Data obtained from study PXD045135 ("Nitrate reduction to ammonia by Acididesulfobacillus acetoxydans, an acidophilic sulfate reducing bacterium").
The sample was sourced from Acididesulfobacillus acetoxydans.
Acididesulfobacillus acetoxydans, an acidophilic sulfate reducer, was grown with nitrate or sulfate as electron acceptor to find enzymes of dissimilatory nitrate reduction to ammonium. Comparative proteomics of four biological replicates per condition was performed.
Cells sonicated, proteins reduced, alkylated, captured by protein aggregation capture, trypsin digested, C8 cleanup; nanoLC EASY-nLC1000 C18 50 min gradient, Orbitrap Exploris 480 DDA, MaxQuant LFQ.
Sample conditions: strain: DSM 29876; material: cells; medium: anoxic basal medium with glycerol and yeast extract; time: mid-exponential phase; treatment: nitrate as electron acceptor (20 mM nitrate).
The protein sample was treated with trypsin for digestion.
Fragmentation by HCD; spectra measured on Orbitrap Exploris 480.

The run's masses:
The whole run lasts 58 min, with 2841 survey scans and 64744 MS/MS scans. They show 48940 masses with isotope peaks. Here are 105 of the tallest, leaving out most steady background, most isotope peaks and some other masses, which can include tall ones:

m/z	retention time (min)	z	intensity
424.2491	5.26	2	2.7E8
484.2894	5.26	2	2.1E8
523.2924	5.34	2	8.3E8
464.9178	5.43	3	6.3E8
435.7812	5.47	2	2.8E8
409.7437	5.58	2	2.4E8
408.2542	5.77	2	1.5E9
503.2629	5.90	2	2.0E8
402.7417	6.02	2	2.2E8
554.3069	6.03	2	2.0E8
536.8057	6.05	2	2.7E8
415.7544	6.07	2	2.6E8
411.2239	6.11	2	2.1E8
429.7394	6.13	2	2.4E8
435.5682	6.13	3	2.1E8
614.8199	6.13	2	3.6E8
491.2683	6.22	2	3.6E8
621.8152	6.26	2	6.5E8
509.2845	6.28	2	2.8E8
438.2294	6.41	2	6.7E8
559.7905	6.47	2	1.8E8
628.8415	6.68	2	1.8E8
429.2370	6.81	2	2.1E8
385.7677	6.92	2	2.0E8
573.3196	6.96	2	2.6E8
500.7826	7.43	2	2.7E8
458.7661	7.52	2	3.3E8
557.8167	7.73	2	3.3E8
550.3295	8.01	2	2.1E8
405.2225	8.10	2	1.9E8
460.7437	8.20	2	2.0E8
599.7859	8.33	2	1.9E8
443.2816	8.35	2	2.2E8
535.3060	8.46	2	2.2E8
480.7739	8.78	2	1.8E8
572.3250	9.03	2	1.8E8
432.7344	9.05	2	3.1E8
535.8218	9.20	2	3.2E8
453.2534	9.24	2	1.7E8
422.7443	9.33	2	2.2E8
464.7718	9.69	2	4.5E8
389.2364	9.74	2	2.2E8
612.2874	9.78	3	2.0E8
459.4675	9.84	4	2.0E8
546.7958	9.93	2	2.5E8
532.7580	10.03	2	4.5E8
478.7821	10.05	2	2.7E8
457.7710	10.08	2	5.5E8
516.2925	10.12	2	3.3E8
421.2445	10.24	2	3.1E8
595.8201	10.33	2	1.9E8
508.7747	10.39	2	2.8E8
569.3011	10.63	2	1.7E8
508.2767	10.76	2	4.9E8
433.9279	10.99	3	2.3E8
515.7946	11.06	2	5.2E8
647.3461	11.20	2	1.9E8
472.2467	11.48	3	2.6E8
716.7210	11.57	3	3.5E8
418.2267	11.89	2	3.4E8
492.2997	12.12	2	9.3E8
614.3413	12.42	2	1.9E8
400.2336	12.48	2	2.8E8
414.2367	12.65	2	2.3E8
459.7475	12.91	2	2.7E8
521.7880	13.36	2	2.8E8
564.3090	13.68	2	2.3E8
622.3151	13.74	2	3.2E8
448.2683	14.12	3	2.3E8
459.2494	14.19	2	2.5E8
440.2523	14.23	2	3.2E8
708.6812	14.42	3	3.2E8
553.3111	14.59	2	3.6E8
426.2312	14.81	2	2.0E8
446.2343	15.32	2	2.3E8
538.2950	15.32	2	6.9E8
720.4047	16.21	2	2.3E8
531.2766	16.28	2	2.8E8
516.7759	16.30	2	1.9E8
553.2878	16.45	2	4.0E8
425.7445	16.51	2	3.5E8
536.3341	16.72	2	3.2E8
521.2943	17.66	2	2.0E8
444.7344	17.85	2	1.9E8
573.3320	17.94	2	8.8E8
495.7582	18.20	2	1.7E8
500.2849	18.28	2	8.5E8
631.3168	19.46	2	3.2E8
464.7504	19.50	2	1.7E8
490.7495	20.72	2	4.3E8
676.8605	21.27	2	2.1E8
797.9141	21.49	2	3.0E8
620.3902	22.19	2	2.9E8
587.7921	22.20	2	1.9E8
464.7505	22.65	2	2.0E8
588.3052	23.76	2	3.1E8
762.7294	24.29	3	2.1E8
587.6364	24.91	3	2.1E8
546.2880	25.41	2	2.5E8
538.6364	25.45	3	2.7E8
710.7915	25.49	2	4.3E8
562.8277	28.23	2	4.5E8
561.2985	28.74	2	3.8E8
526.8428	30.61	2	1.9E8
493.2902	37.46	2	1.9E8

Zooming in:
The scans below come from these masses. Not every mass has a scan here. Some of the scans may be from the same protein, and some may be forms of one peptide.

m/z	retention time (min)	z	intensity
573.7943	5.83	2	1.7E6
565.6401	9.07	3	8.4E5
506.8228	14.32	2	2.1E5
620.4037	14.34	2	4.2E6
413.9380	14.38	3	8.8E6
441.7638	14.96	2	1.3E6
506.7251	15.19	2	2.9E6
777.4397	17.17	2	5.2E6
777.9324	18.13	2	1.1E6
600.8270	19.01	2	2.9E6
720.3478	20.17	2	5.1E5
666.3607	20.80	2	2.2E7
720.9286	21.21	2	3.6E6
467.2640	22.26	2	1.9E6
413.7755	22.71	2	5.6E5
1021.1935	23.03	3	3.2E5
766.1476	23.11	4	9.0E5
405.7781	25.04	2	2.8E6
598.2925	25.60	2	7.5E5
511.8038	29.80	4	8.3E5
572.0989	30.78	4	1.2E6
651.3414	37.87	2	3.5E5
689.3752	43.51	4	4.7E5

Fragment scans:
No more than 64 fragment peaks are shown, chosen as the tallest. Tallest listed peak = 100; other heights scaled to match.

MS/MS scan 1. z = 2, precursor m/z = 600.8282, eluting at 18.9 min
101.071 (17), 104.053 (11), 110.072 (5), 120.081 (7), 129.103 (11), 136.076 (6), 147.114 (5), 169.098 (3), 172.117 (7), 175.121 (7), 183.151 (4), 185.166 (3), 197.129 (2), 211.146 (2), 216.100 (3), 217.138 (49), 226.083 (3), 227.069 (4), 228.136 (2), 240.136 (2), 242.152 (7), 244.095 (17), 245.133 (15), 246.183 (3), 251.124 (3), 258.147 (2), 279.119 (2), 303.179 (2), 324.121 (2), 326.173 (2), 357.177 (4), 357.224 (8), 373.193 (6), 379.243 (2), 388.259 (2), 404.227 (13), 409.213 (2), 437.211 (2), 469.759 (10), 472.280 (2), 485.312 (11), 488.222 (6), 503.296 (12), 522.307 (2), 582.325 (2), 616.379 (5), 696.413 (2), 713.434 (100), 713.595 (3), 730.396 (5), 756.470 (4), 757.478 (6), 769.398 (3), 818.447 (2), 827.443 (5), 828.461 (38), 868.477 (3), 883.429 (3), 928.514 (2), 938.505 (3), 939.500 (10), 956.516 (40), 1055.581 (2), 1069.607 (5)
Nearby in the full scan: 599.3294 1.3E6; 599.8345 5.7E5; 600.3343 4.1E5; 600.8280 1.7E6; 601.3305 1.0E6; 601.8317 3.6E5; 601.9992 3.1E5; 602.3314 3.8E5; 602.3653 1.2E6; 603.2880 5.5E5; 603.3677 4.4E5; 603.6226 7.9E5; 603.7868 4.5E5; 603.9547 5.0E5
Peaks accounted for:
y1 +R: 175.121
y2 +Q: 303.179
y3 +T: 404.227
y4 +V: 503.296
y5 +I: 616.379
y6 +P: 713.434
y6²⁺: 357.224
y7 +D: 828.461
y8 +Q: 956.516
y9 +L: 1069.607
b2 +ML: 245.133
b3 +Q: 373.193
b4 +D: 488.222
y6-NH3: 696.413
y8-H2O: 938.505
y8-NH3: 939.500
y8-H2O²⁺: 469.759
a2: 217.138
int PI-CO: 183.151
int PI: 211.146
int QD-CO: 216.100
int LQ: 242.152
int QD: 244.095
int DPI: 326.173
int LQD: 357.177
imm Q: 101.071
imm M: 104.053
Interpretation: MLQDPIVTQR
P(correct): 99%

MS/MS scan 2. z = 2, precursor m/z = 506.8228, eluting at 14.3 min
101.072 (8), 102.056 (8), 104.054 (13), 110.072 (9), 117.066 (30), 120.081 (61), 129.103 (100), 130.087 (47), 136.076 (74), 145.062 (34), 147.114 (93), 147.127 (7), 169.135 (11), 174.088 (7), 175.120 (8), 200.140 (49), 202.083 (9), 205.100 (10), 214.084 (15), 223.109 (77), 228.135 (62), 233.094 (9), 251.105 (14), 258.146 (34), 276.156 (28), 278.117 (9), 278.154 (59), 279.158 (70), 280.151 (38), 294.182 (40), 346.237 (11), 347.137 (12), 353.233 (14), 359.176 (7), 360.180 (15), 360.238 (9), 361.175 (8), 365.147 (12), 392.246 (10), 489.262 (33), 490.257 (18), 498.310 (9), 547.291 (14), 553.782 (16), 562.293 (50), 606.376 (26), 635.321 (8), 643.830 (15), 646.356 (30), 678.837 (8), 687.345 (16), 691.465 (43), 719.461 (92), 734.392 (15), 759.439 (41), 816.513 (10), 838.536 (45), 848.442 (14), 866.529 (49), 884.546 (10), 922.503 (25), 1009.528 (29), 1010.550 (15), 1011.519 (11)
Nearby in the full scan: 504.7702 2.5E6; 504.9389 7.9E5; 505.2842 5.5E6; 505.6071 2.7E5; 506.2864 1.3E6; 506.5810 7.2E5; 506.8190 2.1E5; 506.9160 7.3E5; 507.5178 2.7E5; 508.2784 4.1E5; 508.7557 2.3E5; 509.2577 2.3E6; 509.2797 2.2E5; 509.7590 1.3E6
Peaks accounted for:
y1 +K: 147.114
y2 +F: 294.182
y7: 816.513
b3 +PVR: 353.233
b6 +PVG: 606.376
b7 +L: 719.461
b7²⁺: 360.238
b8 +F: 866.529
y1-H2O: 129.103
y1-NH3: 130.087
a2: 169.135
a7: 691.465
a8: 838.536
precursor-NH3²⁺: 498.310
imm F: 120.081
Interpretation: PVRPVGLFK
P(correct): 98%

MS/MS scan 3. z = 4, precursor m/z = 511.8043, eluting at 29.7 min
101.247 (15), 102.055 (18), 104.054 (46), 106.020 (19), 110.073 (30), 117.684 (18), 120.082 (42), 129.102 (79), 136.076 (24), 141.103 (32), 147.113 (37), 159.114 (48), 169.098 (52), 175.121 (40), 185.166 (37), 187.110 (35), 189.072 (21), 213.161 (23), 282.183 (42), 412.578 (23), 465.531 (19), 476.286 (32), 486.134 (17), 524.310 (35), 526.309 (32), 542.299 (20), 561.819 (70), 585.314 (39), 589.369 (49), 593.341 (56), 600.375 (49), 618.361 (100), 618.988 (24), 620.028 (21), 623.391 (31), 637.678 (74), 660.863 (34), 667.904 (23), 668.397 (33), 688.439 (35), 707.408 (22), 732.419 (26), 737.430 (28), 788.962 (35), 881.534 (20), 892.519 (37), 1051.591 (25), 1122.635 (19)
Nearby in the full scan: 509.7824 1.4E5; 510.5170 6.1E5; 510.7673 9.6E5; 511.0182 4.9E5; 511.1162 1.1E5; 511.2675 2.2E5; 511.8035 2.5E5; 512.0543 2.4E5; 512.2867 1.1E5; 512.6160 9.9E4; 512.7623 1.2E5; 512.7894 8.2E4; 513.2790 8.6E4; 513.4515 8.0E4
Peaks accounted for:
y1 +K: 147.113
y6: 600.375
y7 +H: 737.430
y10 +EGK: 1051.591
y11²⁺ +A: 561.819
y12²⁺ +L: 618.361
y12³⁺: 412.578
y13²⁺ +V: 667.904
y14²⁺ +E: 732.419
y15²⁺ +L: 788.962
y15³⁺: 526.309
y18³⁺ +PAI: 620.028
b2 +VS: 187.110
b11: 1122.635
y1-H2O: 129.102
b2-H2O: 169.098
a2: 159.114
int PAI: 282.183
int PAILE: 524.310
imm E: 102.055
imm H: 110.073
Interpretation: VSPAILEVLAEGKHPLGSVK
P(correct): 99%

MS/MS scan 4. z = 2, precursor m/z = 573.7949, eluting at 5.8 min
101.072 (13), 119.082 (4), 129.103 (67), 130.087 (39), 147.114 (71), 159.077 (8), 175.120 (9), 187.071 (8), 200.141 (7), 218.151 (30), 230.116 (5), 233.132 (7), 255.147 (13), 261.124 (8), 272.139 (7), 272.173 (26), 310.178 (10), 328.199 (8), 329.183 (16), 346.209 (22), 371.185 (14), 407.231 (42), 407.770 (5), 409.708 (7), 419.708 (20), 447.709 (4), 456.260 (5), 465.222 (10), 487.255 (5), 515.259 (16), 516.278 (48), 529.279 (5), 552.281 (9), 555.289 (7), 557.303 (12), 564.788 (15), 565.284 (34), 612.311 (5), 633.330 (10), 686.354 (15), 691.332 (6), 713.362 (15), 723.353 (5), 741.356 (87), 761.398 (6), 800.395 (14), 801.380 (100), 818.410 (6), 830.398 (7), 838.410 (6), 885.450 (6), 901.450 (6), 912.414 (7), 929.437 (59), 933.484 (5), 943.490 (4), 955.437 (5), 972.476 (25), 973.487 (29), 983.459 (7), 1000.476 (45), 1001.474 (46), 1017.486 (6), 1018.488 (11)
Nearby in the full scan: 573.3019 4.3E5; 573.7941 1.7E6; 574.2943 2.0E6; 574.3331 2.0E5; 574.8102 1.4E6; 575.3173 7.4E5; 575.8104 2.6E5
Peaks accounted for:
y1 +K: 147.114
y2 +A: 218.151
y3 +Q: 346.209
y6 +ETD: 691.332
y9²⁺ +ALR: 516.278
b2 +DA: 187.071
b4 +LR: 456.260
b6 +ET: 686.354
b7 +D: 801.380
b8 +Q: 929.437
b8²⁺: 465.222
b9 +A: 1000.476
y1-H2O: 129.103
y1-NH3: 130.087
y2-H2O: 200.141
y3-H2O: 328.199
y3-NH3: 329.183
y7-NH3: 830.398
y8-NH3: 943.490
b8-NH3: 912.414
b9-NH3: 983.459
a2: 159.077
a9: 972.476
precursor-H2O²⁺: 564.788
precursor-NH3²⁺: 565.284
imm Q: 101.072
a9 13C: 973.487
Interpretation: DALRETDQAK
P(correct): 99%
Likely co-fragmented peptide: TQREPEPYK [z=2] - b2 230.116, y2 310.178, y3 407.231, b4 515.259, b5 612.311, y5 633.330, b6 741.356, b7 838.410, b8 1001.474

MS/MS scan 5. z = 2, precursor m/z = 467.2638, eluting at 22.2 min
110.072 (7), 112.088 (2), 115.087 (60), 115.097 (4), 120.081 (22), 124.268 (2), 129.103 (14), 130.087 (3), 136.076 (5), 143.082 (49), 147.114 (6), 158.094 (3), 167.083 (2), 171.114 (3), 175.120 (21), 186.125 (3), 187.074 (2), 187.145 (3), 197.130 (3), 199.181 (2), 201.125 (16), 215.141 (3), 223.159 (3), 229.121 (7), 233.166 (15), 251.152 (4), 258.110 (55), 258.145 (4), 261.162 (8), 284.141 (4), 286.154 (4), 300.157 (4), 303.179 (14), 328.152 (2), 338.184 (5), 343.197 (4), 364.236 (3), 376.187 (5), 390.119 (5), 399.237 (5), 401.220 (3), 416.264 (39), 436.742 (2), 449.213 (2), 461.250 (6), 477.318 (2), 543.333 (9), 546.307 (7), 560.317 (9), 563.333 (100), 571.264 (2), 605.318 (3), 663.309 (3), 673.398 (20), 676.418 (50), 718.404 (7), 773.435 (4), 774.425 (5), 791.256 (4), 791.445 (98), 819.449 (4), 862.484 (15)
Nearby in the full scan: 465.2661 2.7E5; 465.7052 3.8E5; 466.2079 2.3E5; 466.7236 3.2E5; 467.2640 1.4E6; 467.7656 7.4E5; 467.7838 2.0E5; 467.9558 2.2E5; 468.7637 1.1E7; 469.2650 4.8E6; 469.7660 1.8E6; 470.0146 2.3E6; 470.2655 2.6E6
Peaks accounted for:
y1 +R: 175.120
y2 +Q: 303.179
y3 +L: 416.264
y4 +F: 563.333
y5 +L: 676.418
y6 +D: 791.445
y7 +A: 862.484
b2 +AA: 143.082
b3 +D: 258.110
y1-NH3: 158.094
y2-NH3: 286.154
y3-NH3: 399.237
y4-NH3: 546.307
y6-H2O: 773.435
y6-NH3: 774.425
a2: 115.087
int AD: 187.074
int DL-CO: 201.125
int DL: 229.121
int LF-CO: 233.166
int LF: 261.162
int ADL: 300.157
int DLF: 376.187
imm R-NH3: 112.088
imm F: 120.081
Interpretation: AADLFLQR
P(correct): 99%

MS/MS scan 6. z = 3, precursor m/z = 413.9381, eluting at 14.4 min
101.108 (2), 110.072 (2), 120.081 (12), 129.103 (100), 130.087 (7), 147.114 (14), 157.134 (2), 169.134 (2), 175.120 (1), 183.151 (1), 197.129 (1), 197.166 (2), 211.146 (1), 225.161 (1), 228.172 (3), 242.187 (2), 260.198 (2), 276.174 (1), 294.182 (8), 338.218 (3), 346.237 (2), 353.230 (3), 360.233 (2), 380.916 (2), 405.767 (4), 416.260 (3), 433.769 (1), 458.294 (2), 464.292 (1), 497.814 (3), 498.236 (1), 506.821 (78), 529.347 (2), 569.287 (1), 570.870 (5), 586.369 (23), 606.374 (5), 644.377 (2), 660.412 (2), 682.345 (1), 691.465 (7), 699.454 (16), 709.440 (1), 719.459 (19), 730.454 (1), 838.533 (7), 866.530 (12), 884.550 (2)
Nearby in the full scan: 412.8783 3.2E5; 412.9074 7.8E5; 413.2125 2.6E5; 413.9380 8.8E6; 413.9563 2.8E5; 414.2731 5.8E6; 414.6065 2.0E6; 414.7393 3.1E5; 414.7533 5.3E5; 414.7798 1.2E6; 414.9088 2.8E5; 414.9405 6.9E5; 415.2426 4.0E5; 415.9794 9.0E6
Peaks accounted for:
y1 +K: 147.114
y2 +F: 294.182
y4 +GL: 464.292
y6 +PV: 660.412
y8²⁺ +VR: 458.294
y9²⁺ +P: 506.821
y9³⁺: 338.218
y10²⁺ +K: 570.870
y10³⁺: 380.916
b2 +VK: 228.172
y1-H2O: 129.103
y1-NH3: 130.087
y2-H2O: 276.174
b2-NH3: 211.146
int PVR: 353.230
int PVRPVG: 606.374
imm K: 101.108
imm F: 120.081
Interpretation: VKPVRPVGLFK
P(correct): 99%
Likely co-fragmented peptide: KLGLALGR [z=2] - y1 175.120, b2 242.187, y4 416.260, y5 529.347, y6 586.369, y7 699.454

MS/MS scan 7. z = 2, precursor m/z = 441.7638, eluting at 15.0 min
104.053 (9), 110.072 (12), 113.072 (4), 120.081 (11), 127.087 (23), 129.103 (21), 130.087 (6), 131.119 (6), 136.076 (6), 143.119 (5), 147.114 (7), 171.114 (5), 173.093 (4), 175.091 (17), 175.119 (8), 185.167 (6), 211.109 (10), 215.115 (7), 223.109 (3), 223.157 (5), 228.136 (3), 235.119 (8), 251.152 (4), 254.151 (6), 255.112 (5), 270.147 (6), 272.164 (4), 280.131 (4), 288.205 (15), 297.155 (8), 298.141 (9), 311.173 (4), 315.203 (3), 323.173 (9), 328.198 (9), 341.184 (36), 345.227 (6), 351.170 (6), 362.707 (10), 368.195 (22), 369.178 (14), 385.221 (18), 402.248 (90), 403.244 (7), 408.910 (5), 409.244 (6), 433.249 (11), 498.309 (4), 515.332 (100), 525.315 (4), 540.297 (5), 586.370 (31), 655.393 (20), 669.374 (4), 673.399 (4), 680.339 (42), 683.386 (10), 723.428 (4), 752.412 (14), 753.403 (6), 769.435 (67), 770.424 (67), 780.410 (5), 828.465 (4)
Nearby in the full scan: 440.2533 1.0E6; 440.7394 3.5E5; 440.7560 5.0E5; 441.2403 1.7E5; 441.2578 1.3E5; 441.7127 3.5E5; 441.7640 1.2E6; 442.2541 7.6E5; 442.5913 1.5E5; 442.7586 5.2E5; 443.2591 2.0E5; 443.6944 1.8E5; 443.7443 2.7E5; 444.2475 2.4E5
Peaks accounted for:
y3 +LRG: 345.227
y4 +G: 402.248
y5 +L: 515.332
y6 +A: 586.370
y7 +S(-18.01): 655.393
y7²⁺: 328.198
y8 +N: 769.435
y8²⁺: 385.221
b2 +IN: 228.136
b3 +S(-18.01): 297.155
b4 +A: 368.195
y2-NH3: 215.115
y5-NH3: 498.309
y8-NH3: 752.412
b2-NH3: 211.109
b3-NH3: 280.131
b4-NH3: 351.170
precursor-NH3²⁺: 433.249
int LG-CO: 143.119
int LG: 171.114
int S(-18.01)AL: 254.151
int NS(-18.01)A: 255.112
int S(-18.01)ALG: 311.173
Interpretation: INS(-18.01)ALGLRG
P(correct): 90%

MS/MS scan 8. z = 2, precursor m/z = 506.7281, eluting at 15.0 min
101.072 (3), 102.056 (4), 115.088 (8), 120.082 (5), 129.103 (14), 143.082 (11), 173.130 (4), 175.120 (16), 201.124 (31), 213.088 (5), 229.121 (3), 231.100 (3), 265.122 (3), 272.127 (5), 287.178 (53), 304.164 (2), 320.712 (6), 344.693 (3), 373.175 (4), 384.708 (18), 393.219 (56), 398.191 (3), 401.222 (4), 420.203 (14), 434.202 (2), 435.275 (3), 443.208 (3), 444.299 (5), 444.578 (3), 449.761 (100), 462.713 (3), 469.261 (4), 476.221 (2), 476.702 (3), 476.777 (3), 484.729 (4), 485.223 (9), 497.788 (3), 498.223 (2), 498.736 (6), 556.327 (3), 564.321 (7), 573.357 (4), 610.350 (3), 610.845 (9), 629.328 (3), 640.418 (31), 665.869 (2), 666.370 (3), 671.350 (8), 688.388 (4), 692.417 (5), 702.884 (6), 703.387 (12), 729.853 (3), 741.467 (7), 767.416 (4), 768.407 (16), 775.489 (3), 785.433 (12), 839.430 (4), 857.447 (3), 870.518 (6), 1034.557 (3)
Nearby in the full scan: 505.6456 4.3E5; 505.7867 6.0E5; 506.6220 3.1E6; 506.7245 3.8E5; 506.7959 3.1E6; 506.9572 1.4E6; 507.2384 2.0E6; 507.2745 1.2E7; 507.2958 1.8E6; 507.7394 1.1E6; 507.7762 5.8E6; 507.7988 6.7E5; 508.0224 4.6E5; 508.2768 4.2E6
Peaks accounted for:
y1 +R: 175.120
y2 +E: 304.164
y3 +P: 401.222
y4-H2O: 498.223
a1: 102.056
a2: 265.122
imm F: 120.082
Interpretation: EYFGDPER
P(correct): 85%
Likely co-fragmented peptide: AAETPVGIVR [z=2] - b2 143.082, b3 272.127, b4 373.175, y6 640.418, y7 741.467

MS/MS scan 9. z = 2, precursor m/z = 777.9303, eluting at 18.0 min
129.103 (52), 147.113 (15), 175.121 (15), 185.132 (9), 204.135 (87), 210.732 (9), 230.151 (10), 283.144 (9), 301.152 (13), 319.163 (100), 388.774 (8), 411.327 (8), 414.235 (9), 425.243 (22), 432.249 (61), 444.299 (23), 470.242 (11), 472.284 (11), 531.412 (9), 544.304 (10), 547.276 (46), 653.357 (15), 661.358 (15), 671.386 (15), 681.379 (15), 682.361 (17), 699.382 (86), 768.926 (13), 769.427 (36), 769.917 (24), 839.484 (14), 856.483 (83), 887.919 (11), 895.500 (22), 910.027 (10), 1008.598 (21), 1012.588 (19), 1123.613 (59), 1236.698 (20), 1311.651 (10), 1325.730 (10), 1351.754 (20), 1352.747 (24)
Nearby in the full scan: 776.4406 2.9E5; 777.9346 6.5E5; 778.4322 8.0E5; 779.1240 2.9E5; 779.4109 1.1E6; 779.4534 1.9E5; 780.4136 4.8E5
Peaks accounted for:
y1 +K: 147.113
y2 +G: 204.135
y3 +N(+0.98): 319.163
y4 +I: 432.249
y5 +D: 547.276
y8 +PVI: 856.483
b2 +KT: 230.151
b7: 699.382
b9 +PV: 895.500
b10 +I: 1008.598
b11 +D: 1123.613
b12 +I: 1236.698
y1-H2O: 129.103
y3-H2O: 301.152
y4-H2O: 414.235
b7-H2O: 681.379
b7-NH3: 682.361
a7: 671.386
precursor-H2O²⁺: 768.926
precursor-NH3²⁺: 769.427
int PVID: 425.243
int PVIDIN(+0.98): 653.357
Interpretation: KTGQQGVPVIDIN(+0.98)GK
P(correct): 99%

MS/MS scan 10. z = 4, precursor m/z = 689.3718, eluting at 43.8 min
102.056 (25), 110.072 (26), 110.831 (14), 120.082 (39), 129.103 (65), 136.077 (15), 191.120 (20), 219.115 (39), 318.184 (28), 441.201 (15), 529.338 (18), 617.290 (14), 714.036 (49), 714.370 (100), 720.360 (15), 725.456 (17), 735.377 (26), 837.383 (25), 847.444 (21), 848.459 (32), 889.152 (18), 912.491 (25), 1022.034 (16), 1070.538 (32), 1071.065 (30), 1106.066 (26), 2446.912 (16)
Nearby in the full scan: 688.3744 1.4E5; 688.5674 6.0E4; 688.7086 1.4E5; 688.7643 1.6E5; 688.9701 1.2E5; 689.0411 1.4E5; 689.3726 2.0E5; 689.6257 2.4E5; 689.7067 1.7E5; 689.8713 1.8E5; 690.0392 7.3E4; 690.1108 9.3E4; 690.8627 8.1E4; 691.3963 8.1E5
Peaks accounted for:
y14²⁺: 847.444
y17²⁺ +GYE: 1022.034
y18²⁺ +P: 1070.538
y18³⁺: 714.036
y19²⁺ +A: 1106.066
b2 +AF: 219.115
b3 +V: 318.184
y1-H2O: 129.103
a2: 191.120
imm E: 102.056
imm F: 120.082
imm Y: 136.077
y18³⁺ 13C: 714.370
Interpretation: AFVILAPGYEASEELKKELQEYVK
P(correct): 90%

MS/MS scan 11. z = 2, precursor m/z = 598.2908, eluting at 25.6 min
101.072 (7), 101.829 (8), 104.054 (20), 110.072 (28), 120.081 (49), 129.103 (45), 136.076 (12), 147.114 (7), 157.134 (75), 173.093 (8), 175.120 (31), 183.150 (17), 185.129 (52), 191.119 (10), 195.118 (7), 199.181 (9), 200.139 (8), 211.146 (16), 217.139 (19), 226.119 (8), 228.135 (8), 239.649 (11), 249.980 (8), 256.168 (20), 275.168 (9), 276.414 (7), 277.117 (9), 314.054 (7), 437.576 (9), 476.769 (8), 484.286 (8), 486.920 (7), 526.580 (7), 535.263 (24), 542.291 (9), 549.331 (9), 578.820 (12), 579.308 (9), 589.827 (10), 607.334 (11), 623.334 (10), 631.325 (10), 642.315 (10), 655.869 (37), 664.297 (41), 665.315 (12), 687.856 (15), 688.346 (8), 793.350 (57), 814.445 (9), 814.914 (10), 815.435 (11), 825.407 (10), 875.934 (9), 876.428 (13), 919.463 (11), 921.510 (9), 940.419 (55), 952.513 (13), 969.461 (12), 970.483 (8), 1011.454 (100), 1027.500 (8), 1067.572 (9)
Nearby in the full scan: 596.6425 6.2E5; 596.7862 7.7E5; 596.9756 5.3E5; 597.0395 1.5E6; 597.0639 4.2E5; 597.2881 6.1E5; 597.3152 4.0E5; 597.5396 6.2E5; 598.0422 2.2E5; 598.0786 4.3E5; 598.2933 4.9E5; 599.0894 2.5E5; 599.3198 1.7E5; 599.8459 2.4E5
Peaks accounted for:
y1 +R: 175.120
y4 +SSW: 535.263
y6 +EE: 793.350
y7 +F: 940.419
y8 +A: 1011.454
b2 +AI: 185.129
b3 +A: 256.168
a2: 157.134
int FE: 277.117
imm F: 120.081
Interpretation: AIAFEESSWR
P(correct): 99%

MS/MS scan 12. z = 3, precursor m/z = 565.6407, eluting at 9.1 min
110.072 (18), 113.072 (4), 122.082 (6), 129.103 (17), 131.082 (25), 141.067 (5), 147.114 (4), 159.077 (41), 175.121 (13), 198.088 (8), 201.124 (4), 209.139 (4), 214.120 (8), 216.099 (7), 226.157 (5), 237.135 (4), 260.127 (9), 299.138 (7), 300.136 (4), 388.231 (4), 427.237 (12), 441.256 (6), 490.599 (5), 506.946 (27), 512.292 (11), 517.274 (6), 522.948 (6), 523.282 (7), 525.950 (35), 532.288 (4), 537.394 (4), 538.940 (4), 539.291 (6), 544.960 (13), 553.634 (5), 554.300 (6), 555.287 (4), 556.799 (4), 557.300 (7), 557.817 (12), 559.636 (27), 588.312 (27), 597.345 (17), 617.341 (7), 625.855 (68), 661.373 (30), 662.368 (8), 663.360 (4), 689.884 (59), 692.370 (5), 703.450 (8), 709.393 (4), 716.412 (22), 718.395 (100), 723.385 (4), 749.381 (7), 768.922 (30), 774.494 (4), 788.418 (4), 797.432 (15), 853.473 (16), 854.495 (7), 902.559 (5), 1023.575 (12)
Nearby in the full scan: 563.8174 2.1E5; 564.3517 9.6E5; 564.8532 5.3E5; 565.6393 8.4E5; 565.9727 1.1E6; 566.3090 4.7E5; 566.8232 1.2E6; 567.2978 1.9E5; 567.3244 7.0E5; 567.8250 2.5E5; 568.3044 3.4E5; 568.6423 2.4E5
Peaks accounted for:
y1 +R: 175.121
y3 +NV: 388.231
y4 +E: 517.274
y5 +A: 588.312
y6 +K: 716.412
y7 +H: 853.473
y7²⁺: 427.237
y9 +GL: 1023.575
y9²⁺: 512.292
y11²⁺ +GL: 597.345
y12²⁺ +G: 625.855
y13²⁺ +A: 661.373
y14²⁺ +G: 689.884
y15²⁺ +G: 718.395
y16²⁺ +T: 768.922
y17²⁺ +G: 797.432
b2 +TG: 159.077
b3 +T: 260.127
b13²⁺: 554.300
y12-NH3²⁺: 617.341
y15-H2O²⁺: 709.393
y17-H2O²⁺: 788.418
b2-H2O: 141.067
b4-H2O: 299.138
a2: 131.082
precursor-H2O³⁺: 559.636
int GTG-H2O: 198.088
int NV: 214.120
int GTG: 216.099
imm H: 110.072
Interpretation: TGTGGAGGLGLHKAENVR
P(correct): 99%

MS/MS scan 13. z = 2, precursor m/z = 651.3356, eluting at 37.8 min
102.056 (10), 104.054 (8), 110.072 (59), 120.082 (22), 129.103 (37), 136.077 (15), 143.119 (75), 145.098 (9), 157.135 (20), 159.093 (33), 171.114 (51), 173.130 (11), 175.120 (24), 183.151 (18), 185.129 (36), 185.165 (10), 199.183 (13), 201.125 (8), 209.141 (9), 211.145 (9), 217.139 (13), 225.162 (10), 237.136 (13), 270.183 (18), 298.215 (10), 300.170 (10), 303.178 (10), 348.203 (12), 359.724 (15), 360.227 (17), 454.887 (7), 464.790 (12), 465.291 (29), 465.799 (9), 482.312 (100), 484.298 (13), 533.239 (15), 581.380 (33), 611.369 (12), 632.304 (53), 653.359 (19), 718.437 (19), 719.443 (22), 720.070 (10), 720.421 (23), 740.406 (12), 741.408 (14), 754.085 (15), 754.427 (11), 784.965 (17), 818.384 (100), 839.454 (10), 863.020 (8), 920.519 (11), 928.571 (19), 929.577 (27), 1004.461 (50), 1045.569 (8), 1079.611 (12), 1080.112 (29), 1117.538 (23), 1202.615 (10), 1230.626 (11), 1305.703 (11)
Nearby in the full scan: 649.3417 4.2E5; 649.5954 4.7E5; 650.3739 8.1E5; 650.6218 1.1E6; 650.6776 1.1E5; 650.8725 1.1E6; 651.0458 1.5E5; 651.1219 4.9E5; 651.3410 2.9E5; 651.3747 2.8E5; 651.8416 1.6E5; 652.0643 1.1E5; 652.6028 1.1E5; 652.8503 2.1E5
Peaks accounted for:
y1 +R: 175.120
y3 +AG: 303.178
y5 +DD: 533.239
y6 +V: 632.304
y7 +W: 818.384
y8 +W: 1004.461
y9 +L: 1117.538
b2 +LA: 185.129
b3 +L: 298.215
b4 +W: 484.298
a2: 157.135
imm W: 159.093
Interpretation: LALWWVDDAGR
P(correct): 99%
Likely co-fragmented peptide: GLVATPDDVRETVFGLPLHVPPLR [z=4] - b2 171.114, b3 270.183, y4 482.312, y5 581.380, y6 718.437

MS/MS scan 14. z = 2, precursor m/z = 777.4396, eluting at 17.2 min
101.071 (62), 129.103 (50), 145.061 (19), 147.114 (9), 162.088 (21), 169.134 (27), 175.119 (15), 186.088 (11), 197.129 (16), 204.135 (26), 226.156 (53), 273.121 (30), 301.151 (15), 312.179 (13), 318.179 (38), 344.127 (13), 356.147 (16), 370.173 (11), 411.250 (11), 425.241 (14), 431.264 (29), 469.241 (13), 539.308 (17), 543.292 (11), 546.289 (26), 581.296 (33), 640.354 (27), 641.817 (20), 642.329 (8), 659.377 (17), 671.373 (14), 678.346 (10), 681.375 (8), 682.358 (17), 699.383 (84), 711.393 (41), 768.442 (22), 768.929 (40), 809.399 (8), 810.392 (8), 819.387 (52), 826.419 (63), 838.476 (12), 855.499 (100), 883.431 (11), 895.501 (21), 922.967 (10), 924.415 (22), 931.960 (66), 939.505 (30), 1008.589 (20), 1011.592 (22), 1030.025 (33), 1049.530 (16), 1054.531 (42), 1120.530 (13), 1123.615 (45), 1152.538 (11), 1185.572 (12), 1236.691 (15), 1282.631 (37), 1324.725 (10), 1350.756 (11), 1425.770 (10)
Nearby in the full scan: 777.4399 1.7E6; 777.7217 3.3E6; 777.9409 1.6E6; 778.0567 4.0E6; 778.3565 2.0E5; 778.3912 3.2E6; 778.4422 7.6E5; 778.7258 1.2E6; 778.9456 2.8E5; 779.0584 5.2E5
Relative to scan 9, this peptide measures about 0.98 Da lighter. The peaks in common include that scan's b7, b9, b10, b11, b12, y1 and y2. Shifted by that mass: scan 9's y3 to 318.179, y4 to 431.264, y5 to 546.289, y8 to 855.499.
Peaks accounted for:
y1 +K: 147.114
y2 +G: 204.135
y3 +N: 318.179
y4 +I: 431.264
y5 +D: 546.289
y6 +I: 659.377
y8 +PV: 855.499
y10 +GV: 1011.592
y13 +GQQ: 1324.725
y14 +T: 1425.770
b5: 543.292
b7 +GV: 699.383
b9 +PV: 895.501
b10 +I: 1008.589
b11 +D: 1123.615
b12 +I: 1236.691
b13 +N: 1350.756
y1-H2O: 129.103
y3-NH3: 301.151
y8-NH3: 838.476
b7-H2O: 681.375
b7-NH3: 682.358
precursor-H2O²⁺: 768.442
precursor-NH3²⁺: 768.929
int PVID: 425.241
imm Q: 101.071
Interpretation: KTGQQGVPVIDINGK
P(correct): 99%
Likely co-fragmented peptide: SGQPVPKPEEPMDLDATQVHR [z=3] - b2 145.061, y1 175.119, b3 273.121, y2 312.179, b4 370.173, y3 411.250, b5 469.241, y4 539.308, y5 640.354, y6 711.393, y7 826.419, y8 939.505, b10 1049.530, y9 1054.531, y10 1185.572, y11 1282.631

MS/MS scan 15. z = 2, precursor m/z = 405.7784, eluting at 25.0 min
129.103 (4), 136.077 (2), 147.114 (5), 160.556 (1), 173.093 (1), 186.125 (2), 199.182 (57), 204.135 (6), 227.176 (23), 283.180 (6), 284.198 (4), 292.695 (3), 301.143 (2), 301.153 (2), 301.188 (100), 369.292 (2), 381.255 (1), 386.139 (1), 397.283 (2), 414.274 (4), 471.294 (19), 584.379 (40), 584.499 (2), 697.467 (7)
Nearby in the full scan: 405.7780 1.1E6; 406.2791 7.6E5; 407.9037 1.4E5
Peaks accounted for:
y1 +K: 147.114
y2 +G: 204.135
y3 +P: 301.188
y4 +I: 414.274
y5 +G: 471.294
y6 +I: 584.379
y6²⁺: 292.695
y7 +L: 697.467
b2 +LL: 227.176
b4 +IG: 397.283
y1-H2O: 129.103
y2-H2O: 186.125
y3-H2O: 283.180
a2: 199.182
int LIG: 284.198
int IGIP: 381.255
Interpretation: LLIGIPGK
P(correct): 99%

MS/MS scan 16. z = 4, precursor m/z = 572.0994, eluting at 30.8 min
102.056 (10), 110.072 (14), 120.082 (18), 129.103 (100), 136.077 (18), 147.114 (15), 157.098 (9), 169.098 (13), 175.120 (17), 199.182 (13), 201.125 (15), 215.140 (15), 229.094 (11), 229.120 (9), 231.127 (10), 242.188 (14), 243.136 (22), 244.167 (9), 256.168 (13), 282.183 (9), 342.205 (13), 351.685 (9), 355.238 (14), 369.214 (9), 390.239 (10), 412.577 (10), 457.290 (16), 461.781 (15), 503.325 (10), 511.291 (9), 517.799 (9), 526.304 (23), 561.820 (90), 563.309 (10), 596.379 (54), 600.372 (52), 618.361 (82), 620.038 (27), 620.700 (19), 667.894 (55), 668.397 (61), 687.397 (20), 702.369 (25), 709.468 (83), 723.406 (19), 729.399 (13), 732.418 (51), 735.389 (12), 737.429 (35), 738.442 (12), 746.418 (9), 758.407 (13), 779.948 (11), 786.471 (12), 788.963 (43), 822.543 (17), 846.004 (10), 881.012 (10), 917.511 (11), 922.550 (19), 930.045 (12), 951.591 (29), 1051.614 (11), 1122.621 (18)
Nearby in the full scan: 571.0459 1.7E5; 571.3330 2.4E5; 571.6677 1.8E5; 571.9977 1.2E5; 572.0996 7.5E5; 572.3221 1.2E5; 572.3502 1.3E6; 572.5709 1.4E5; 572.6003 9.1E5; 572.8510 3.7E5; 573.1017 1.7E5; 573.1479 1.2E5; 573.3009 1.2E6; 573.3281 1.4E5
Against scan 3, the neutral mass is about 241.18 Da heavier. The peaks in common include that scan's y7, y11²⁺, y12²⁺, y12³⁺, y13²⁺, y14²⁺, y15²⁺ and y18³⁺.
Peaks accounted for:
y1 +K: 147.114
y4 +GSV: 390.239
y5 +L: 503.325
y6 +P: 600.372
y7 +H: 737.429
y7²⁺: 369.214
y9 +GK: 922.550
y9²⁺: 461.781
y10²⁺ +E: 526.304
y11 +A: 1122.621
y11²⁺: 561.820
y12²⁺ +L: 618.361
y12³⁺: 412.577
y13²⁺ +V: 667.894
y14²⁺ +E: 732.418
y15²⁺ +L: 788.963
y17²⁺ +AI: 881.012
y18³⁺ +P: 620.038
b2 +LK: 242.188
b6: 596.379
b7 +I: 709.468
b7²⁺: 355.238
b8 +L: 822.543
b9 +E: 951.591
y1-H2O: 129.103
y14-H2O²⁺: 723.406
y15-H2O²⁺: 779.948
int PA: 169.098
int EV-CO: 201.125
int LE-CO: 215.140
int EV: 229.120
int LE: 243.136
int PAI: 282.183
int LEV: 342.205
imm E: 102.056
imm H: 110.072
y13²⁺ 13C: 668.397
Interpretation: LKVSPAILEVLAEGKHPLGSVK
P(correct): 99%

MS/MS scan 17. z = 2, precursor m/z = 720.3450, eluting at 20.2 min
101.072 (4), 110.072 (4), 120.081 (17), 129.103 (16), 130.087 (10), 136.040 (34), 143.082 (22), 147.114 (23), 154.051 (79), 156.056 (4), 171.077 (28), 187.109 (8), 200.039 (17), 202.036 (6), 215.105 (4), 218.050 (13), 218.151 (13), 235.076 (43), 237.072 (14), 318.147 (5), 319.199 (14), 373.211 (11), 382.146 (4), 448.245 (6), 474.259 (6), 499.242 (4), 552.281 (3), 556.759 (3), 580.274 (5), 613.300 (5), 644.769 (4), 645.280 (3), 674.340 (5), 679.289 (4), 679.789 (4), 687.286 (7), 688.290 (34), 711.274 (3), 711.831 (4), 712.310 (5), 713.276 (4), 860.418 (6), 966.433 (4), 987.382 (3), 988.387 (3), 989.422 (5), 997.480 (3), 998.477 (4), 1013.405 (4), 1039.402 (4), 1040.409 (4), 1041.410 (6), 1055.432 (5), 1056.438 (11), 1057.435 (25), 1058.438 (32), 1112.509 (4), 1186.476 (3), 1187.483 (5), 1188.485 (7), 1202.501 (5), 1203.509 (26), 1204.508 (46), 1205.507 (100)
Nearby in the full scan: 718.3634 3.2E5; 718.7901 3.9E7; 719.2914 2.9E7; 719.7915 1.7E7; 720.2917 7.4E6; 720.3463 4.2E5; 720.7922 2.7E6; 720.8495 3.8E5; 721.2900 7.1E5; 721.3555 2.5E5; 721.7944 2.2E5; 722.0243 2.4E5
Peaks accounted for:
y1 +K: 147.114
y3 +PE: 373.211
y4 +T: 474.259
y6 +AE: 674.340
y7 +W: 860.418
y8 +H: 997.480
y8²⁺: 499.242
y9 +D: 1112.509
y9²⁺: 556.759
y10²⁺ +I: 613.300
b2 +DV: 215.105
b5 +IDH: 580.274
b8 +WAE: 966.433
y1-H2O: 129.103
y1-NH3: 130.087
a2: 187.109
a5: 552.281
precursor-NH3²⁺: 711.831
imm H: 110.072
y8 13C: 998.477
Interpretation: DVIDHWAETPEK
P(correct): 90%

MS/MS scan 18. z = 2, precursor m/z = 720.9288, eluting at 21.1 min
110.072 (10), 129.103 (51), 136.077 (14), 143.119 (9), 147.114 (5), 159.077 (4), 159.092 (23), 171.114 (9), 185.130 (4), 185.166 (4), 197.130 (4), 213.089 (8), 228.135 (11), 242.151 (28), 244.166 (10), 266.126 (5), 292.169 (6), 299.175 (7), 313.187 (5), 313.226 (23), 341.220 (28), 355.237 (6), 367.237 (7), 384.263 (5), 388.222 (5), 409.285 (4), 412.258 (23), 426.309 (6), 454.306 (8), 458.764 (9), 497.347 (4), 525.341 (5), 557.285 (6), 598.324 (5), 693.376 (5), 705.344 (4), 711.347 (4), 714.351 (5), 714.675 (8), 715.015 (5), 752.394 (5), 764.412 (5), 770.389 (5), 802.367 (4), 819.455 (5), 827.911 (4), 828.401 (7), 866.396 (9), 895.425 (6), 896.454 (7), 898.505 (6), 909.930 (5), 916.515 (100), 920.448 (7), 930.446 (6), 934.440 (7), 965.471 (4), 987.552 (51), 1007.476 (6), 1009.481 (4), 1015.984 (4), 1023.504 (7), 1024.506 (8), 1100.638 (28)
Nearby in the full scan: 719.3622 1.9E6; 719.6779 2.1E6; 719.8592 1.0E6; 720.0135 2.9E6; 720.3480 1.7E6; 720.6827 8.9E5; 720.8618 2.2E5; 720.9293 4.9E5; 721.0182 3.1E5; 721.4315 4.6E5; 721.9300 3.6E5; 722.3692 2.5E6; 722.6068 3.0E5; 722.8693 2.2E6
Peaks accounted for:
y1 +K: 147.114
y8: 819.455
y9 +P: 916.515
y9²⁺: 458.764
y10 +A: 987.552
y11 +I: 1100.638
b2 +LG: 171.114
b3 +A: 242.151
b4 +V: 341.220
b5 +I: 454.306
b6 +A: 525.341
y1-H2O: 129.103
y9-H2O: 898.505
a2: 143.119
a4: 313.226
a5: 426.309
a6: 497.347
int GT: 159.077
int IA: 185.130
int GAV: 228.135
int AVIA: 355.237
int PGTTQL: 598.324
Interpretation: LGAVIAPGTTQLTAK
P(correct): 99%

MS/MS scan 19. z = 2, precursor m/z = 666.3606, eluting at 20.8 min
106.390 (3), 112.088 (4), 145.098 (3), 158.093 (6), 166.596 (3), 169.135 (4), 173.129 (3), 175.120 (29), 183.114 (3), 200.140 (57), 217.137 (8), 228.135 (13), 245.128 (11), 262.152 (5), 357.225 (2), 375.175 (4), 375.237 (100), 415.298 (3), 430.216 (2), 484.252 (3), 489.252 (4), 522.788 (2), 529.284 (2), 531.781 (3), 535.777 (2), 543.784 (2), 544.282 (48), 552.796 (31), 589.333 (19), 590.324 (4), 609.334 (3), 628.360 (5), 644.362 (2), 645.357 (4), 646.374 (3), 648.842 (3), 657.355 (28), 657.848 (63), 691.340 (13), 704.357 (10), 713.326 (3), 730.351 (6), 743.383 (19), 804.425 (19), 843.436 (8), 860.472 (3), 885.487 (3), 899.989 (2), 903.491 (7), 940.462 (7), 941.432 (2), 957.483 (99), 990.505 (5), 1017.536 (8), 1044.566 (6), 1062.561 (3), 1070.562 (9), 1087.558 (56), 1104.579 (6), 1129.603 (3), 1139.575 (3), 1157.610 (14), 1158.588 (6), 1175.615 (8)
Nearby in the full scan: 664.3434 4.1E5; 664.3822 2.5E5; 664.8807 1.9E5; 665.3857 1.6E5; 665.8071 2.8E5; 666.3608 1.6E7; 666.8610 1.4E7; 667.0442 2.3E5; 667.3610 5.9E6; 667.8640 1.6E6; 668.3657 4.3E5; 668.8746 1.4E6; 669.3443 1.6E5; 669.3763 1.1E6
Peaks accounted for:
y1 +R: 175.120
y2 +S: 262.152
y3 +I: 375.237
y5 +VD: 589.333
y6 +D: 704.357
y7 +R: 860.472
y9 +PF: 1104.579
y9²⁺: 552.796
y10²⁺ +I: 609.334
b2 +NI: 228.135
b5 +PFR: 628.360
b6 +D: 743.383
b8 +VD: 957.483
b9 +I: 1070.562
b9²⁺: 535.777
b10 +S: 1157.610
y1-NH3: 158.093
y2-NH3: 245.128
y3-H2O: 357.225
y7-NH3: 843.436
y8-NH3: 990.505
y9-NH3: 1087.558
y9-H2O²⁺: 543.784
y9-NH3²⁺: 544.282
b8-NH3: 940.462
b10-H2O: 1139.575
a2: 200.140
a10: 1129.603
precursor-H2O²⁺: 657.355
precursor-NH3²⁺: 657.848
int PFRDVD: 730.351
imm R-NH3: 112.088
Interpretation: NIPFRDVDISR
P(correct): 99%

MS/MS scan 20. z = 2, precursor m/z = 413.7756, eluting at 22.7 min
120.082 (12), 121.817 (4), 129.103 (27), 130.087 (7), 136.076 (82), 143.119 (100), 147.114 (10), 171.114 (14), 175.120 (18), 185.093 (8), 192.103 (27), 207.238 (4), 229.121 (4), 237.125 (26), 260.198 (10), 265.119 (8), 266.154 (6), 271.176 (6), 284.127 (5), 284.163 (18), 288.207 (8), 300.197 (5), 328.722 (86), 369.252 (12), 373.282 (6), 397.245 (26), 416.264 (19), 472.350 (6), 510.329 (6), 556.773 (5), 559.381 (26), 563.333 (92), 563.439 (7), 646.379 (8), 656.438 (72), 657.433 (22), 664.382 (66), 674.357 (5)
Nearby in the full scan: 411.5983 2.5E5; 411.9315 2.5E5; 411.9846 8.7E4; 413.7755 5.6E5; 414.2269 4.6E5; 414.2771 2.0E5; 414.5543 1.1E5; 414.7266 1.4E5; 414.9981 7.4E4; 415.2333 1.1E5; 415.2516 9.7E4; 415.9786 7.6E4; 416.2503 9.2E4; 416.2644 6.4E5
Peaks accounted for:
y1 +K: 147.114
y2 +L: 260.198
y3 +I: 373.282
y4 +V: 472.350
y5 +S: 559.381
y6 +P: 656.438
y6²⁺: 328.722
b2 +GI: 171.114
y1-H2O: 129.103
y1-NH3: 130.087
a2: 143.119
int PSV: 284.163
int IPSV: 397.245
int PSVIL: 510.329
Interpretation: GIPSVILK
P(correct): 99%

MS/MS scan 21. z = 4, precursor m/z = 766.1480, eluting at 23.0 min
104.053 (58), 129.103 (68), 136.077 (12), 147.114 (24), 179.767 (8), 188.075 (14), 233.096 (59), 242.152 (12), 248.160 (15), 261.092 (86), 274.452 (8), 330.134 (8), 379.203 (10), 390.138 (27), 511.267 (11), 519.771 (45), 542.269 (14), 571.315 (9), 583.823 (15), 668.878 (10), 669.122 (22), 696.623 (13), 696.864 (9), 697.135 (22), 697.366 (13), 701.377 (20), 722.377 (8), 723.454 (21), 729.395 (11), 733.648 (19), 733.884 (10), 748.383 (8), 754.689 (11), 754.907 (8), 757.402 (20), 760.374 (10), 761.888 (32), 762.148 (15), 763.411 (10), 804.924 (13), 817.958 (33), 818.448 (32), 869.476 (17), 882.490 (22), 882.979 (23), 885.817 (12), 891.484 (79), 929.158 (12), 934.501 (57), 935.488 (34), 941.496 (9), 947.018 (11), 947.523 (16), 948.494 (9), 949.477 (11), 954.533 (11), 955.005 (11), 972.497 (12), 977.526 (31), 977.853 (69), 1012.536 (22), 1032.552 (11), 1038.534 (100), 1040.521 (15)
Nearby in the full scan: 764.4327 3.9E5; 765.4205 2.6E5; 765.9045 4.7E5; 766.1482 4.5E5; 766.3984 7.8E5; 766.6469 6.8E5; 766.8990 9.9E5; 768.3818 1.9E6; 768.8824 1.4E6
Peaks accounted for:
y1 +K: 147.114
y2 +T: 248.160
y3 +M: 379.203
y4 +Y: 542.269
y8: 941.496
y9 +P: 1038.534
y9²⁺: 519.771
y10²⁺ +K: 583.823
y14²⁺: 804.924
y21³⁺: 763.411
y24³⁺ +PMR: 891.484
y25³⁺ +E: 934.501
y26³⁺ +E: 977.526
b2 +ME: 261.092
b3 +E: 390.138
b17²⁺: 948.494
b18²⁺ +K: 1012.536
b26³⁺: 972.497
y1-H2O: 129.103
y9-NH3²⁺: 511.267
a2: 233.096
precursor-NH3⁴⁺: 761.888
int AEE: 330.134
imm M: 104.053
imm Y: 136.077
y26³⁺ 13C: 977.853
Interpretation: MEEPMRPQGVGLKAEELKPGQTLYMTK
P(correct): 90%

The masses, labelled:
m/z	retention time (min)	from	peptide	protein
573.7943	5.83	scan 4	DALRETDQAK	mutS2
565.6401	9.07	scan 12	TGTGGAGGLGLHKAENVR	mutS2
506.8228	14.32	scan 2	PVRPVGLFK	AMP-dependent synthetase/ligase (A0A8S0WGT2)
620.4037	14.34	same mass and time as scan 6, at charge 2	VKPVRPVGLFK	AMP-dependent synthetase/ligase (A0A8S0WGT2)
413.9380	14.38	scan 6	VKPVRPVGLFK	AMP-dependent synthetase/ligase (A0A8S0WGT2)
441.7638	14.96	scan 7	INS(-18.01)ALGLRG	Glutaredoxin (A0A8S0WZ48)
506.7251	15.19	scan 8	EYFGDPER	AMP-dependent synthetase/ligase (A0A8S0WGT2)
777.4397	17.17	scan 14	KTGQQGVPVIDINGK	Glutaredoxin (A0A8S0WZ48)
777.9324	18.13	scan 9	KTGQQGVPVIDIN(+0.98)GK	Glutaredoxin (A0A8S0WZ48)
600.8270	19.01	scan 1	MLQDPIVTQR	mutS2
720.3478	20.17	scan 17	DVIDHWAETPEK	AMP-dependent synthetase/ligase (A0A8S0WGT2)
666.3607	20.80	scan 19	NIPFRDVDISR	Glutaredoxin (A0A8S0WZ48)
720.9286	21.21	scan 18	LGAVIAPGTTQLTAK	AMP-dependent synthetase/ligase (A0A8S0WGT2)
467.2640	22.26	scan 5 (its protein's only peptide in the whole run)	AADLFLQR	ispE (rests on one peptide)
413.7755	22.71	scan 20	GIPSVILK	Lytic transglycosylase catalytic (A0A8S0XVF8)
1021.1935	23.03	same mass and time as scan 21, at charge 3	MEEPMRPQGVGLKAEELKPGQTLYMTK	mutS2
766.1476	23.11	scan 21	MEEPMRPQGVGLKAEELKPGQTLYMTK	mutS2
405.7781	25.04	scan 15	LLIGIPGK	mutS2
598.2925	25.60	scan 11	AIAFEESSWR	Lytic transglycosylase catalytic (A0A8S0XVF8)
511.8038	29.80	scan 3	VSPAILEVLAEGKHPLGSVK	Alpha/beta hydrolase fold-1 (A0A8S0VWB0)
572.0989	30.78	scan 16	LKVSPAILEVLAEGKHPLGSVK	Alpha/beta hydrolase fold-1 (A0A8S0VWB0)
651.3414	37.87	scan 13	LALWWVDDAGR	AMP-dependent synthetase/ligase (A0A8S0WGT2)
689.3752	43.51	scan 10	AFVILAPGYEASEELKKELQEYVK	AMP-dependent synthetase/ligase (A0A8S0WGT2)

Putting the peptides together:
- Scans 1, 4, 12, 15 and 21: 5 peptides of Endonuclease MutS2 (mutS2, A0A8S0XAJ9). These scans cover residues 47-56, 183-192, 479-486, 623-649 and 694-711 of its 789 residues.
- Scans 2, 6, 8, 10, 13, 17 and 18: 7 peptides of AMP-dependent synthetase/ligase (DEACI_2845, A0A8S0WGT2). These scans cover residues 31-53, 104-118, 389-407 and 482-505 of its 552 residues.
- Scans 3 and 16: 2 peptides of Alpha/beta hydrolase fold-1 (DEACI_1316, A0A8S0VWB0). These scans cover residues 124-145 of its 252 residues.
- Scans 7, 9, 14 and 19: 3 peptides of Glutaredoxin (DEACI_2470, A0A8S0WZ48). These scans cover residues 25-35, 46-60 and 70-78 of its 78 residues.
- Scans 11 and 20: 2 peptides of Lytic transglycosylase catalytic (DEACI_0519, A0A8S0XVF8). These scans cover residues 62-79 of its 628 residues.